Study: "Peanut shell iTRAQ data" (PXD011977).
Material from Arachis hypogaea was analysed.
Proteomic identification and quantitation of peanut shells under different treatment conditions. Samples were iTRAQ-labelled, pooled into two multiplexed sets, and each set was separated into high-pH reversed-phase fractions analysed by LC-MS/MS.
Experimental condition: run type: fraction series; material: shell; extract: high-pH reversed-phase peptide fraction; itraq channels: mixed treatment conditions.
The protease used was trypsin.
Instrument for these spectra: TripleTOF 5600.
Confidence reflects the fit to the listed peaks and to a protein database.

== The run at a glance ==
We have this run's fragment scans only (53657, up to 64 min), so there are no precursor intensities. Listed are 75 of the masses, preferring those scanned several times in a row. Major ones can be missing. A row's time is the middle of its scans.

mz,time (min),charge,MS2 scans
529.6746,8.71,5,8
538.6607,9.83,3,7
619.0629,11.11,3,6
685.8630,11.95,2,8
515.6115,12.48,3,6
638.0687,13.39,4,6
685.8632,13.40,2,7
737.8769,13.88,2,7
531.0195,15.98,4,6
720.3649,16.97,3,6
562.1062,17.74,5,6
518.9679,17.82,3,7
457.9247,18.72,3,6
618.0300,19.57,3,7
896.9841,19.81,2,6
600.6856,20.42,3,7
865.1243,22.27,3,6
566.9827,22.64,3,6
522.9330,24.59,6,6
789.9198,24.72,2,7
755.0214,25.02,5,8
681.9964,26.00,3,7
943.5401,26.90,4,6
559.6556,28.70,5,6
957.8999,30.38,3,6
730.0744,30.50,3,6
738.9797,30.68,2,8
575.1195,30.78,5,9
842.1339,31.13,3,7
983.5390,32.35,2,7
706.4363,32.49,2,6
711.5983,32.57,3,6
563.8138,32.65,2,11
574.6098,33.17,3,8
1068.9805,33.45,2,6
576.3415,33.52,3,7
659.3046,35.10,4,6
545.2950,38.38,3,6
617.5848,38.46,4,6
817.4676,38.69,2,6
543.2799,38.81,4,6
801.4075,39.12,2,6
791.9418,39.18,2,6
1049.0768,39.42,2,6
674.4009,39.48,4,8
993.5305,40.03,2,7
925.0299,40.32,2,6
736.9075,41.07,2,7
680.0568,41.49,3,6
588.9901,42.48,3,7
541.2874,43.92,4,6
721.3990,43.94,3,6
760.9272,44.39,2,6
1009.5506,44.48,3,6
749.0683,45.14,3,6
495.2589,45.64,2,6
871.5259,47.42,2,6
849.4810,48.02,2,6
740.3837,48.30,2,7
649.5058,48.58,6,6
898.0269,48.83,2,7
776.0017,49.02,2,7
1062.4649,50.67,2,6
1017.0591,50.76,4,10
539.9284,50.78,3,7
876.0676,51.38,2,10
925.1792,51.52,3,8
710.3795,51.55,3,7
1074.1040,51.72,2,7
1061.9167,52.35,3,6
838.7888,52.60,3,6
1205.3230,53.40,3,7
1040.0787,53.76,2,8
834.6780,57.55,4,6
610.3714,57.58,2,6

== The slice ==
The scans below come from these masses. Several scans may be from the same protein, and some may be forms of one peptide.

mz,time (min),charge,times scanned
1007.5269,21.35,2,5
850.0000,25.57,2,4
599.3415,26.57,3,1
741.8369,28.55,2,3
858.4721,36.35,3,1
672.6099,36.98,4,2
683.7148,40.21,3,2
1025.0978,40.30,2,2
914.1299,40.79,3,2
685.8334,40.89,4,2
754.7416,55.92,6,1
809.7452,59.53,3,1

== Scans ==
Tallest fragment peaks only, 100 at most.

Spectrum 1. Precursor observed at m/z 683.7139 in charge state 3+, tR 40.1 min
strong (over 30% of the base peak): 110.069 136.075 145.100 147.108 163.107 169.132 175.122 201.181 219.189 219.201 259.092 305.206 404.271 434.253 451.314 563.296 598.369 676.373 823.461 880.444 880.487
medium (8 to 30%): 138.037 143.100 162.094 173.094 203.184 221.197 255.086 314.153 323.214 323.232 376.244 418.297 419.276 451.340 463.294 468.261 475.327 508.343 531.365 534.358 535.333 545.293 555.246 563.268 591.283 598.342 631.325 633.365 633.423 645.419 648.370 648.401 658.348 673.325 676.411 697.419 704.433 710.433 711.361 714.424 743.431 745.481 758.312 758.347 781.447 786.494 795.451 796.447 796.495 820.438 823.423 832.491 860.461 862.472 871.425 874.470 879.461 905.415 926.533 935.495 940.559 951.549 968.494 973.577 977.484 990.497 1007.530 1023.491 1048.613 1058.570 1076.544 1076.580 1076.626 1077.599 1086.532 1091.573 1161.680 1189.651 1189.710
Identified fragments:
* 451.314 = y1 +K[+304.2054]
* 598.342 = y2 +M[+15.9949]
* 697.419 = y3 +V
* 973.577 = y5 +LY
* 434.253 = b1 +[+304.2054]-E
* 563.296 = b2 +E
* 676.373 = b3 +L
* 823.461 = b4 +F
* 880.487 = b5 +G
* 1076.580 = b7 +PV
* 633.423 = y3-CH4SO
* 545.293 = b2-H2O
* 862.472 = b5-H2O
* 1058.570 = b7-H2O
* 795.451 = a4
* 136.075 = imm. Y
First choice: [+304.2054]-EELFGPVLYVM[+15.9949]K[+304.2054]
Confidence: high

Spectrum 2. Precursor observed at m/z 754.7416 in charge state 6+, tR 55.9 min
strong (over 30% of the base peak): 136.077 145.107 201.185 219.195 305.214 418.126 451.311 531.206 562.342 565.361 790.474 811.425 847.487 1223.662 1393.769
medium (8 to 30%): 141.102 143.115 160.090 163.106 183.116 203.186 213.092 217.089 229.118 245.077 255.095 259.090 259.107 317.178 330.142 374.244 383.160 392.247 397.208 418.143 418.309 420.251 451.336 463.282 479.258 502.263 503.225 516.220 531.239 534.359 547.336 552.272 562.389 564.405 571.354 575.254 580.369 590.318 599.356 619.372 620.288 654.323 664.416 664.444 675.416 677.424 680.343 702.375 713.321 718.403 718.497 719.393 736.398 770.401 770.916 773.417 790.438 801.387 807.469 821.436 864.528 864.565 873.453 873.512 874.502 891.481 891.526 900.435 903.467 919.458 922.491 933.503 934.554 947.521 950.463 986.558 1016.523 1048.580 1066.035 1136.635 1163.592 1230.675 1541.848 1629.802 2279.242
Identified fragments:
* 451.311 = y1 +K[+304.2054]
* 580.369 = y2 +E
* 677.424 = y3 +P
* 1136.635 = y7
* 1223.662 = y8 +S
* 1393.769 = y10 +GL
* 770.916 = y11++ +F
* 821.436 = y12++ +T
* 1016.523 = y16++
* 1066.035 = y17++ +V
* 392.247 = b1 +[+304.2054]-S
* 463.282 = b2 +A
* 562.342 = b3 +V
* 790.474 = b5 +LD
* 891.526 = b6 +T
* 873.512 = b6-H2O
* 534.359 = a3
* 619.372 = EGK[+304.2054] internal
* 305.214 = tag ion
First choice: [+304.2054]-SAVLDTISEGK[+304.2054]DEVNLIVSDSTTFGLSSESRPEK[+304.2054]
Confidence: fairly high

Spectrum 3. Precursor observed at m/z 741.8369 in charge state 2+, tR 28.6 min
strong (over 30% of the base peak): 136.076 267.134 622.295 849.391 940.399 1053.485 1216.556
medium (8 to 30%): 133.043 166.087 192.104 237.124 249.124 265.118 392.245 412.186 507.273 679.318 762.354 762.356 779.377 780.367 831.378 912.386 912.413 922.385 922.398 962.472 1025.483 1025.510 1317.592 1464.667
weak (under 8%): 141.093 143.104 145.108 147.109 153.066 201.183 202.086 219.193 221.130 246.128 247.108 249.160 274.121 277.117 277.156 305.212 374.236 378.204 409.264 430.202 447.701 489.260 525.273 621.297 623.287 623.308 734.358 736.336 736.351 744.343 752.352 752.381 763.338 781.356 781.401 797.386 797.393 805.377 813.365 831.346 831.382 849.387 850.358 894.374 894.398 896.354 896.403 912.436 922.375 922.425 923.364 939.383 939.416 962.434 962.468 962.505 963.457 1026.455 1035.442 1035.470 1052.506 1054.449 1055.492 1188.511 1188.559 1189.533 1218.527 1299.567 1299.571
Identified fragments:
* 166.087 = y1 +F
* 267.134 = y2 +T
* 430.202 = y3 +Y
* 392.245 = b1 +[+304.2054]-S
* 507.273 = b2 +D
* 622.295 = b3 +D
* 679.318 = b4 +G
* 780.367 = b5 +T
* 940.399 = b6 +C[+57.0215]
* 1053.485 = b7 +L
* 1216.556 = b8 +Y
* 1317.592 = b9 +T
* 249.124 = y2-H2O
* 412.186 = y3-H2O
* 525.273 = y4-H2O
* 489.260 = b2-H2O
* 762.356 = b5-H2O
* 922.385 = b6-H2O
* 1035.470 = b7-H2O
* 1299.571 = b9-H2O
* 1025.483 = a7
* 1188.559 = a8
* 237.124 = YT-CO internal
* 246.128 = C[+57.0215]L-CO internal
* 247.108 = YT-H2O internal
* 249.160 = LY-CO internal
* 265.118 = YT internal
* 274.121 = C[+57.0215]L internal
* 277.156 = LY internal
* 378.204 = LYT internal
* 133.043 = imm. C(cam)
* 136.076 = imm. Y
* 305.212 = tag ion
First choice: [+304.2054]-SDDGTC[+57.0215]LYTF
Confidence: high

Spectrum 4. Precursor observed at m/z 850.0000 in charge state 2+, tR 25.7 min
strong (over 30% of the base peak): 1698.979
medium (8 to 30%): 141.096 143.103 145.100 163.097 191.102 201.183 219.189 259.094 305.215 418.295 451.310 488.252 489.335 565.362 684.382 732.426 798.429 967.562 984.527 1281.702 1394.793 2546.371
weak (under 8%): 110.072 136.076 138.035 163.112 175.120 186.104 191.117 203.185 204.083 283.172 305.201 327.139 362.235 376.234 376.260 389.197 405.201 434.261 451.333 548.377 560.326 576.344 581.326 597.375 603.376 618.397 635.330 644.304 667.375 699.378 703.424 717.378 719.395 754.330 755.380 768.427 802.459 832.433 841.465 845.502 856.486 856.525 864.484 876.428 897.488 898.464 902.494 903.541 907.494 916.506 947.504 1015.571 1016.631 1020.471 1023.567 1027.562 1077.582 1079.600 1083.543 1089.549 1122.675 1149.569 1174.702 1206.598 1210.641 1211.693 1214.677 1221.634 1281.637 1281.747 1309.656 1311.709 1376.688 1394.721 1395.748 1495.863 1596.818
Identified fragments:
* 175.120 = y1 +R
* 488.252 = y4 +GQQ
* 684.382 = y6 +PV
* 967.562 = y9 +IGL
* 1210.641 = y11 +NE
* 1281.702 = y12 +A
* 418.295 = b1 +[+304.2054]-I
* 489.335 = b2 +A
* 603.376 = b3 +N
* 732.426 = b4 +E
* 845.502 = b5 +I
* 1079.600 = y10-NH3
* 841.465 = parent-NH3++
* 1698.979 = parent
* 305.215 = tag ion
First choice: [+304.2054]-IANEIGLPVGQQR
Confidence: high

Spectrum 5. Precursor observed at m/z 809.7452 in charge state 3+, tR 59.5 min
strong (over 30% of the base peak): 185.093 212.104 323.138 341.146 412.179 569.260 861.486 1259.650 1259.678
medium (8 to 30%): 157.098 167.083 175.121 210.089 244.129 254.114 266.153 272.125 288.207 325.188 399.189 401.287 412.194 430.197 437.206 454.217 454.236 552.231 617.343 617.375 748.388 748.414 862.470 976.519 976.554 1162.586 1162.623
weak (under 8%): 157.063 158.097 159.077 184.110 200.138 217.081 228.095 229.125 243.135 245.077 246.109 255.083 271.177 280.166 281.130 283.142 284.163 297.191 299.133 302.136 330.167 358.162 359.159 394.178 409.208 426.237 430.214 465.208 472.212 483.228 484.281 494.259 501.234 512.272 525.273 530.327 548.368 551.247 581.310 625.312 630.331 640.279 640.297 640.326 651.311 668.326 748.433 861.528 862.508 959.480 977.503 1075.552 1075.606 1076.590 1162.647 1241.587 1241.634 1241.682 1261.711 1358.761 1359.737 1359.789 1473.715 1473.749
Identified fragments:
* 175.121 = y1 +R
* 288.207 = y2 +L
* 401.287 = y3 +L
* 530.327 = y4 +E
* 617.375 = y5 +S
* 748.414 = y6 +M
* 861.486 = y7 +L
* 976.519 = y8 +D
* 1075.606 = y9 +V
* 1162.623 = y10 +S
* 1259.678 = y11 +P
* 630.331 = y11++
* 1358.761 = y12 +V
* 1473.749 = y13 +D
* 748.388 = y21+++
* 185.093 = b2 +[+42.0106]-AA
* 272.125 = b3 +S
* 359.159 = b4 +S
* 430.197 = b5 +A
* 501.234 = b6 +A
* 271.177 = y2-NH3
* 959.480 = y8-NH3
* 1241.634 = y11-H2O
* 167.083 = b2-H2O
* 254.114 = b3-H2O
* 341.146 = b4-H2O
* 412.179 = b5-H2O
* 483.228 = b6-H2O
* 157.098 = a2
* 244.129 = a3
* 159.077 = AS internal
* 184.110 = PN-CO internal
* 212.104 = PN internal
* 217.081 = SE internal
* 243.135 = LE internal
* 245.077 = ED internal
* 246.109 = ASS internal
* 266.153 = VPS-H2O internal
* 283.142 = APN internal
* 284.163 = VPS internal
* 302.136 = SVD internal
* 325.188 = PNL internal
* 330.167 = SEL internal
* 358.162 = LED internal
* 399.189 = DVPS internal
* 454.236 = PNLE internal
* 512.272 = PSVDL internal
* 569.260 = PNLED internal
* 668.326 = PNLEDV internal
First choice: [+42.0106]-AASSAAPNLEDVPSVDLMSELLR
Confidence: high

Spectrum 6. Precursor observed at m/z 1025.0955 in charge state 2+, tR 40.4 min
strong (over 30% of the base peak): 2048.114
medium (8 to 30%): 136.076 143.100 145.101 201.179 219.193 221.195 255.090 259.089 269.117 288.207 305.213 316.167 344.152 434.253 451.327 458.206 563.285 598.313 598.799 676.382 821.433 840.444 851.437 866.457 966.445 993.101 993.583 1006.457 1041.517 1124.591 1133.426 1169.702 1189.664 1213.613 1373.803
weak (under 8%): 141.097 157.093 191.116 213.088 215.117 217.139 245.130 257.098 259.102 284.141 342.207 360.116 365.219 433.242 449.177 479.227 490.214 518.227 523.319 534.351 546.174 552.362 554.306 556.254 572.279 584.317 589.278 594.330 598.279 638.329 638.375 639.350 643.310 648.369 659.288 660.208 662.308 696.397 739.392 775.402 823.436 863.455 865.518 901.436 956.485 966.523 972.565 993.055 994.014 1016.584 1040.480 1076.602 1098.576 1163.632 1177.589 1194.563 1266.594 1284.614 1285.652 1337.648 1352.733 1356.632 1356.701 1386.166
Same neutral mass as scan 1, in a different charge state and at about the same time. Shared peaks include scan 1's b1, b3 and b7.
Identified fragments:
* 451.327 = y1 +K[+304.2054]
* 1169.702 = y7
* 1373.803 = y9 +FG
* 434.253 = b1 +[+304.2054]-E
* 676.382 = b3 +EL
* 823.436 = b4 +F
* 1076.602 = b7 +GPV
* 1189.664 = b8 +L
* 1352.733 = b9 +Y
* 1016.584 = parent-NH3++
* 136.076 = imm. Y
* 305.213 = tag ion
First choice: [+304.2054]-EELFGPVLYVM[+15.9949]K[+304.2054]
Confidence: fairly high

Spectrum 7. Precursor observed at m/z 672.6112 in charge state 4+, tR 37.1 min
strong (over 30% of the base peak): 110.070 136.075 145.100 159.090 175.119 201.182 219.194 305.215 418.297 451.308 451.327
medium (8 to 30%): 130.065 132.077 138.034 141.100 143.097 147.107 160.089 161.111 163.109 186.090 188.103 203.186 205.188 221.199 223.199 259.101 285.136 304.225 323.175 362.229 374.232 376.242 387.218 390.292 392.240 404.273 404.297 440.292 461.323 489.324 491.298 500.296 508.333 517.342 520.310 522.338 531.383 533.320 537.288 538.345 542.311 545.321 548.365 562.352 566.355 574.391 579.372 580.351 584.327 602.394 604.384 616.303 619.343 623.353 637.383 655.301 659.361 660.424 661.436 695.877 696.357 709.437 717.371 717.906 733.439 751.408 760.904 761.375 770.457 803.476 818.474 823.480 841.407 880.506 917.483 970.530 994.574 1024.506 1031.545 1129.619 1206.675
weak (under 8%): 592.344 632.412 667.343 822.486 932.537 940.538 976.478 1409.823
Identified fragments:
* 175.119 = y1 +R
* 1206.675 = y7
* 418.297 = b1 +[+304.2054]-L
* 531.383 = b2 +L
* 660.424 = b3 +E
* 823.480 = b4 +Y
* 880.506 = b5 +G
* 932.537 = y5-NH3
* 659.361 = y8-NH3++
* 136.075 = imm. Y
* 305.215 = tag ion
First choice: [+304.2054]-LLEYGNM[+15.9949]LVQEQENVK[+304.2054]R
Confidence: fairly high

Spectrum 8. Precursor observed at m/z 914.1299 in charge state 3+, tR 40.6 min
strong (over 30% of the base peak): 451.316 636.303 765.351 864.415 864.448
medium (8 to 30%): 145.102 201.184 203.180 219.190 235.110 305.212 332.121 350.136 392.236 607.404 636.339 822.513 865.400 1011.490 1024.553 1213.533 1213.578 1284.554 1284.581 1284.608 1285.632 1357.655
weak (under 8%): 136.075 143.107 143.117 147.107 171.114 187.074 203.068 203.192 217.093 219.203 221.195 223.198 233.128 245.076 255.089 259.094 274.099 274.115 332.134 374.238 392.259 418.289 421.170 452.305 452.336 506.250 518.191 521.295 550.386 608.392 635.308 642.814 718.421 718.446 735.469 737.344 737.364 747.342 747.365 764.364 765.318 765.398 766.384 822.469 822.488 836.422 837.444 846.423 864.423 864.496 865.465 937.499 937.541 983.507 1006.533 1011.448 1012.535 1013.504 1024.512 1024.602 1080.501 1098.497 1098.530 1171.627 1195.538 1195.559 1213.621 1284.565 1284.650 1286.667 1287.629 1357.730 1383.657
Identified fragments:
* 451.316 = y1 +K[+304.2054]
* 550.386 = y2 +V
* 607.404 = y3 +G
* 735.469 = y4 +Q
* 822.488 = y5 +S
* 937.541 = y6 +D
* 1024.553 = y7 +S
* 1171.627 = y8 +F
* 1286.667 = y9 +D
* 521.295 = b2 +[+304.2054]-SE
* 636.303 = b3 +D
* 765.351 = b4 +E
* 864.423 = b5 +V
* 1011.490 = b6 +F
* 1098.530 = b7 +S
* 1213.533 = b8 +D
* 1284.581 = b9 +A
* 1383.657 = b10 +V
* 718.446 = y4-NH3
* 1006.533 = y7-H2O
* 635.308 = y9-NH3++
* 747.342 = b4-H2O
* 846.423 = b5-H2O
* 1080.501 = b7-H2O
* 1195.538 = b8-H2O
* 737.364 = a4
* 836.422 = a5
* 332.121 = FSD-H2O internal
* 350.136 = FSD internal
* 421.170 = FSDA internal
* 305.212 = tag ion
First choice: [+304.2054]-SEDEVFSDAVADFSDSQGVK[+304.2054]
Confidence: high

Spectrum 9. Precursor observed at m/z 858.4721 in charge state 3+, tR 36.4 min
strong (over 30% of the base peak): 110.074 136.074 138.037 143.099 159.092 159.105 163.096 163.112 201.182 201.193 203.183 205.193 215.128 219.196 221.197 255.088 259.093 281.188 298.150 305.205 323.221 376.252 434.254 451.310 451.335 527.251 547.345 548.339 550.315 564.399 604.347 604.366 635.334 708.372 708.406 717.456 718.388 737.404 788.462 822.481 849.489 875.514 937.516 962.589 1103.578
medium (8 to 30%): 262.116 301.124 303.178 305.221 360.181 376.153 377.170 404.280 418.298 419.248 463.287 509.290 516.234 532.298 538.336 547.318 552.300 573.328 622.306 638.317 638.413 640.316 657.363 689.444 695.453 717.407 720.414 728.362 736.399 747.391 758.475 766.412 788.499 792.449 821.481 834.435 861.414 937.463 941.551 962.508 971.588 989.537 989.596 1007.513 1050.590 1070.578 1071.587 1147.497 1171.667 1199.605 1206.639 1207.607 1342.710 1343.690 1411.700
Identified fragments:
* 451.310 = y1 +K[+304.2054]
* 822.481 = y4 +GQW
* 937.516 = y5 +N[+0.9840]
* 1050.590 = y6 +I
* 1070.578 = y17++
* 434.254 = b1 +[+304.2054]-E
* 547.345 = b2 +I
* 604.366 = b3 +G
* 717.456 = b4 +L
* 875.514 = b6 +AS
* 989.537 = b7 +N
* 1342.710 = b11-H2O
* 1343.690 = b11-NH3
* 136.074 = imm. Y
* 159.092 = imm. W
First choice: [+304.2054]-EIGLASNNIGSYIN[+0.9840]GQWK[+304.2054]
Confidence: high

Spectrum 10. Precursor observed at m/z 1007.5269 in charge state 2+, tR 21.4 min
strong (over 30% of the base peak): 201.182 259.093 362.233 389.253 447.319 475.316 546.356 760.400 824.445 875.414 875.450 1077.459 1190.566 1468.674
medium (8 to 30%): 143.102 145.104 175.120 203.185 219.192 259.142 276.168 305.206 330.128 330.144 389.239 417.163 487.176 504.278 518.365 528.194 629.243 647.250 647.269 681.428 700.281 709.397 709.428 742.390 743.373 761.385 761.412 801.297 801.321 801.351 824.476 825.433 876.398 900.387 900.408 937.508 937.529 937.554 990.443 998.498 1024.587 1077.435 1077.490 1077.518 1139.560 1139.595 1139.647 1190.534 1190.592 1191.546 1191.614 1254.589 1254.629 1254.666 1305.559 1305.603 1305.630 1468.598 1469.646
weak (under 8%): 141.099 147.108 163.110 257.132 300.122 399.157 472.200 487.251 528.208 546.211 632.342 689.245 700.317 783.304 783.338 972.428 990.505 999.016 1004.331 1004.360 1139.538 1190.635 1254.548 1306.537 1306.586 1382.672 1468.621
Identified fragments:
* 175.120 = y1 +R
* 276.168 = y2 +T
* 389.253 = y3 +I
* 504.278 = y4 +D
* 632.342 = y5 +Q
* 760.400 = y6 +Q
* 875.414 = y7 +D
* 990.443 = y8 +D
* 1077.490 = y9 +S
* 1190.566 = y10 +I
* 1305.603 = y11 +D
* 1468.674 = y12 +Y
* 362.233 = b1 +[+304.2054]-G
* 475.316 = b2 +L
* 546.356 = b3 +A
* 709.428 = b4 +Y
* 824.445 = b5 +D
* 937.529 = b6 +I
* 1139.595 = b8 +SD
* 1254.629 = b9 +D
* 1382.672 = b10 +Q
* 259.142 = y2-NH3
* 487.251 = y4-NH3
* 742.390 = y6-H2O
* 743.373 = y6-NH3
* 972.428 = y8-H2O
* 447.319 = a2
* 518.365 = a3
* 681.428 = a4
* 998.498 = parent-H2O++
First choice: [+304.2054]-GLAYDISDDQQDITR
Confidence: high

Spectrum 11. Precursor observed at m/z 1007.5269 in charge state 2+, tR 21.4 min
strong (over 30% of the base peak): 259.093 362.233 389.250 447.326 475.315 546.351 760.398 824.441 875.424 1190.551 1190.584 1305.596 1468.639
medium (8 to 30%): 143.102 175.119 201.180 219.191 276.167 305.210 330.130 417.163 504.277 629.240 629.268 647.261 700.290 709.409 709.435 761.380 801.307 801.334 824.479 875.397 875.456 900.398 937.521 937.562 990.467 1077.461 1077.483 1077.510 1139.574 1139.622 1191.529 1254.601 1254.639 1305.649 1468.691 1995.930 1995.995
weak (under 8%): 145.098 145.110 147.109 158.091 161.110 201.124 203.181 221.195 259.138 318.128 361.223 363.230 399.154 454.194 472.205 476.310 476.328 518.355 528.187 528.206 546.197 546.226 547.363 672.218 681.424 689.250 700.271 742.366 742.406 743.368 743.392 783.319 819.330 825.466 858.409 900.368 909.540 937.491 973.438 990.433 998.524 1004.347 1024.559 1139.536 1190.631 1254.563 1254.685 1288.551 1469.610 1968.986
The same precursor as scan 10 and at about the same time. Recurring here: that scan's y3, y4, y6, y7, y8, y9, y10 and y11.
Identified fragments:
* 175.119 = y1 +R
* 276.167 = y2 +T
* 389.250 = y3 +I
* 504.277 = y4 +D
* 760.398 = y6 +QQ
* 875.424 = y7 +D
* 990.433 = y8 +D
* 1077.483 = y9 +S
* 1190.551 = y10 +I
* 1305.596 = y11 +D
* 1468.639 = y12 +Y
* 362.233 = b1 +[+304.2054]-G
* 475.315 = b2 +L
* 546.351 = b3 +A
* 709.409 = b4 +Y
* 824.441 = b5 +D
* 937.521 = b6 +I
* 1024.559 = b7 +S
* 1139.574 = b8 +D
* 1254.601 = b9 +D
* 158.091 = y1-NH3
* 259.138 = y2-NH3
* 743.368 = y6-NH3
* 858.409 = y7-NH3
* 973.438 = y8-NH3
* 1288.551 = y11-NH3
* 447.326 = a2
* 518.355 = a3
* 681.424 = a4
* 201.124 = IS internal
* 305.210 = tag ion
First choice: [+304.2054]-GLAYDISDDQQDITR
Confidence: high

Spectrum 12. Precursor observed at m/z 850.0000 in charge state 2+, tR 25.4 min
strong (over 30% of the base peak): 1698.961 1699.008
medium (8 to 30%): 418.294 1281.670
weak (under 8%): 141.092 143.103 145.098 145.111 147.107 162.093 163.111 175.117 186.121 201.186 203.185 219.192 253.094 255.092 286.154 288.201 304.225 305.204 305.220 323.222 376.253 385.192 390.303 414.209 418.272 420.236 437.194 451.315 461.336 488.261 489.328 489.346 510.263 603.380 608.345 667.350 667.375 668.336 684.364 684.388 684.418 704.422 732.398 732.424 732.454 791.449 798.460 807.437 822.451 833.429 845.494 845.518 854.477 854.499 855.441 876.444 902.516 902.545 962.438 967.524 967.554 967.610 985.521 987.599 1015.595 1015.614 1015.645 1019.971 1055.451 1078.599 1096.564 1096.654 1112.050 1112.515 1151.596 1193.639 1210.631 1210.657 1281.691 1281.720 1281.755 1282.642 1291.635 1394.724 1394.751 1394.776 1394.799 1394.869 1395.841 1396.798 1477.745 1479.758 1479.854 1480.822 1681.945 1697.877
Same precursor as scan 4 and at about the same time. Recurring here: scan 4's b4, b5, y1, y4, y6, y9, y11 and y12.
Identified fragments:
* 175.117 = y1 +R
* 488.261 = y4 +GQQ
* 684.388 = y6 +PV
* 854.477 = y8 +GL
* 967.554 = y9 +I
* 1210.657 = y11 +NE
* 1281.691 = y12 +A
* 418.294 = b1 +[+304.2054]-I
* 489.328 = b2 +A
* 603.380 = b3 +N
* 732.424 = b4 +E
* 845.494 = b5 +I
* 902.516 = b6 +G
* 1015.614 = b7 +L
* 1396.798 = b11
* 286.154 = y2-NH3
* 414.209 = y3-NH3
* 667.350 = y6-NH3
* 1078.599 = y10-H2O
* 1193.639 = y11-NH3
* 390.303 = a1
* 461.336 = a2
* 704.422 = a4
* 1698.961 = parent
First choice: [+304.2054]-IANEIGLPVGQQR
Confidence: high

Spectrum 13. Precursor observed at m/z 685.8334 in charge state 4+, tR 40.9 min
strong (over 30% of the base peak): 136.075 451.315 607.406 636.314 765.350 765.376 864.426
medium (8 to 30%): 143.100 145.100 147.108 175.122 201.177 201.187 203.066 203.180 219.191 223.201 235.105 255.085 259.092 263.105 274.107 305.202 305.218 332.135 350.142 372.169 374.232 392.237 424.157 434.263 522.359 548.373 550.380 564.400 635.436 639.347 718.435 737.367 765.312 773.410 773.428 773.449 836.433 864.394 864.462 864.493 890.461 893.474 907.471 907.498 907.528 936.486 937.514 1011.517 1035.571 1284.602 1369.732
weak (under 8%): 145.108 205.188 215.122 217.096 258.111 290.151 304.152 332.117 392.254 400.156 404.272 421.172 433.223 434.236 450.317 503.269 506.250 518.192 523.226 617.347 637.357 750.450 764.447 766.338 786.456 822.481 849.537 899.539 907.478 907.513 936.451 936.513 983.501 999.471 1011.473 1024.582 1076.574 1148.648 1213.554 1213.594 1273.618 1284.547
Same neutral mass as scan 8, in a different charge state and at about the same time. Shared peaks include that scan's b5, b6, b8, b9, y1, y2, y3 and y5.
Identified fragments:
* 451.315 = y1 +K[+304.2054]
* 550.380 = y2 +V
* 607.406 = y3 +G
* 822.481 = y5 +SQ
* 937.514 = y6 +D
* 392.237 = b1 +[+304.2054]-S
* 636.314 = b3 +ED
* 765.350 = b4 +E
* 864.426 = b5 +V
* 1011.473 = b6 +F
* 1213.554 = b8 +SD
* 1284.602 = b9 +A
* 718.435 = y4-NH3
* 503.269 = b2-H2O
* 421.172 = FSDA internal
First choice: [+304.2054]-SEDEVFSDAVADFSDSQGVK[+304.2054]
Confidence: high

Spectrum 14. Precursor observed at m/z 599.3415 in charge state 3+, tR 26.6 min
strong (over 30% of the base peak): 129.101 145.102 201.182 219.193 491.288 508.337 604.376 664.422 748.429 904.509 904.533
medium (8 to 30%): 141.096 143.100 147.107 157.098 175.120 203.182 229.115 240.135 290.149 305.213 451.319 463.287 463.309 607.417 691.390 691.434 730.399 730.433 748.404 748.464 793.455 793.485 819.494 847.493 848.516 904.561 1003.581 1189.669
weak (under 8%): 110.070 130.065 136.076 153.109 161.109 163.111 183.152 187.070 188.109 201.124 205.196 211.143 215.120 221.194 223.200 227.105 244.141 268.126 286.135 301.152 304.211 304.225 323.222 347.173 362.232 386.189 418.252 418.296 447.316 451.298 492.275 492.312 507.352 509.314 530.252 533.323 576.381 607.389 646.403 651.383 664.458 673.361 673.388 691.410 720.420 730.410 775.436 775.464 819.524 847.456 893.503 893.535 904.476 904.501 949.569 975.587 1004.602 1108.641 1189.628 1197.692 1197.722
Identified fragments:
* 451.319 = y1 +K[+304.2054]
* 508.337 = y2 +G
* 607.417 = y3 +V
* 304.211 = y3++
* 664.422 = y4 +G
* 793.485 = y5 +E
* 949.569 = y7 +GV
* 491.288 = b1 +[+304.2054]-W
* 604.376 = b2 +I
* 691.410 = b3 +S
* 748.429 = b4 +G
* 847.493 = b5 +V
* 904.509 = b6 +G
* 1003.581 = b7 +V
* 1189.669 = b9 +EG
* 775.464 = y5-H2O
* 673.388 = b3-H2O
* 730.410 = b4-H2O
* 576.381 = a2
* 975.587 = a7
* 301.152 = SGVG internal
* 305.213 = tag ion
First choice: [+304.2054]-WISGVGVEGVGK[+304.2054]
Confidence: high

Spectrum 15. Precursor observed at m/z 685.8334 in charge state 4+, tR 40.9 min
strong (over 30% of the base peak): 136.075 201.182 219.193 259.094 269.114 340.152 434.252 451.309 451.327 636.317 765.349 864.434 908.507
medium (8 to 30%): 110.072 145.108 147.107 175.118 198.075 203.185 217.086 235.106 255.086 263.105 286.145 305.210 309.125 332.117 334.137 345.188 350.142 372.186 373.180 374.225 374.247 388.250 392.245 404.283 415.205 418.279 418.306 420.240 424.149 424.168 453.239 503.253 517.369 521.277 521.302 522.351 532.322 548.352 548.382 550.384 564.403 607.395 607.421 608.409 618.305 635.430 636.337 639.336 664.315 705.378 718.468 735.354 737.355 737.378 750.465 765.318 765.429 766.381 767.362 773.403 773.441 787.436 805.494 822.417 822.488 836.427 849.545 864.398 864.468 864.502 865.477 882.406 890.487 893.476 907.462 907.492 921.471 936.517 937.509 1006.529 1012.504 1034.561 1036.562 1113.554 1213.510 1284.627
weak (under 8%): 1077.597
The same precursor as scan 13 and at about the same time. Recurring here: that scan's b1, b3, b4, b5, y1, y2, y5 and y6.
Identified fragments:
* 451.327 = y1 +K[+304.2054]
* 550.384 = y2 +V
* 822.488 = y5 +SQG
* 937.509 = y6 +D
* 392.245 = b1 +[+304.2054]-S
* 636.317 = b3 +ED
* 765.349 = b4 +E
* 864.434 = b5 +V
* 1006.529 = y7-H2O
* 618.305 = b3-H2O
* 737.355 = a4
* 836.427 = a5
* 305.210 = tag ion
First choice: [+304.2054]-SEDEVFSDAVADFSDSQGVK[+304.2054]
Confidence: fairly high

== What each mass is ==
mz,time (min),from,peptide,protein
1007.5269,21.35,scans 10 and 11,[+304.2054]-GLAYDISDDQQDITR,"a variant or close relative of Ribulose bisphosphate carboxylase/oxygenase activase, chloroplastic (A0A445AJL0)"
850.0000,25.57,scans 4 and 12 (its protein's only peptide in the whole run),[+304.2054]-IANEIGLPVGQQR,Ubiquitin-like domain-containing protein (A0A444YG33) (rests on one peptide)
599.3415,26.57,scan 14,[+304.2054]-WISGVGVEGVGK[+304.2054],"a variant or close relative of Ribulose bisphosphate carboxylase/oxygenase activase, chloroplastic (A0A445AJL0)"
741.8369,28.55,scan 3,[+304.2054]-SDDGTC[+57.0215]LYTF,"a variant or close relative of Ribulose bisphosphate carboxylase/oxygenase activase, chloroplastic (A0A445AJL0)"
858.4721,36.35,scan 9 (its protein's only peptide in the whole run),[+304.2054]-EIGLASNNIGSYIN[+0.9840]GQWK[+304.2054],Aldehyde dehydrogenase family 7 member A1 (A0A445A1D6) (rests on one peptide)
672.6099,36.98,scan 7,[+304.2054]-LLEYGNM[+15.9949]LVQEQENVK[+304.2054]R,"Ribulose bisphosphate carboxylase/oxygenase activase, chloroplastic (A0A445AJL0)"
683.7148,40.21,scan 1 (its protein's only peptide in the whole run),[+304.2054]-EELFGPVLYVM[+15.9949]K[+304.2054],Aldehyde dehydrogenase family 7 member A1 (A0A445A1D6) (rests on one peptide)
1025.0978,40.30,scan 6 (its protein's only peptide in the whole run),[+304.2054]-EELFGPVLYVM[+15.9949]K[+304.2054],Aldehyde dehydrogenase family 7 member A1 (A0A445A1D6) (rests on one peptide)
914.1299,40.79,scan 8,[+304.2054]-SEDEVFSDAVADFSDSQGVK[+304.2054],C2H2-type domain-containing protein (A0A445AAQ1)
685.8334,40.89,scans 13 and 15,[+304.2054]-SEDEVFSDAVADFSDSQGVK[+304.2054],C2H2-type domain-containing protein (A0A445AAQ1)
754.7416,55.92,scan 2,[+304.2054]-SAVLDTISEGK[+304.2054]DEVNLIVSDSTTFGLSSESRPEK[+304.2054],C2H2-type domain-containing protein (A0A445AAQ1)
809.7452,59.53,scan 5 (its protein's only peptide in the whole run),[+42.0106]-AASSAAPNLEDVPSVDLMSELLR,adenylate kinase (A0A444XXG6) (rests on one peptide)

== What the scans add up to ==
- Scans 1, 6 and 9: 2 peptides of Aldehyde dehydrogenase family 7 member A1 (Ahy_B03g065343, A0A445A1D6). These scans cover residues 13-30 and 403-414 of its 516 residues.
- Scans 2, 8, 13 and 15: 2 peptides of C2H2-type domain-containing protein (Ahy_B03g068745, A0A445AAQ1). These scans cover residues 104-123 and 262-295 of its 1226 residues.
- Scans 3, 7, 10, 11 and 14: 4 peptides of Ribulose bisphosphate carboxylase/oxygenase activase, chloroplastic (Ahy_B02g060813, A0A445AJL0) or of its close relatives.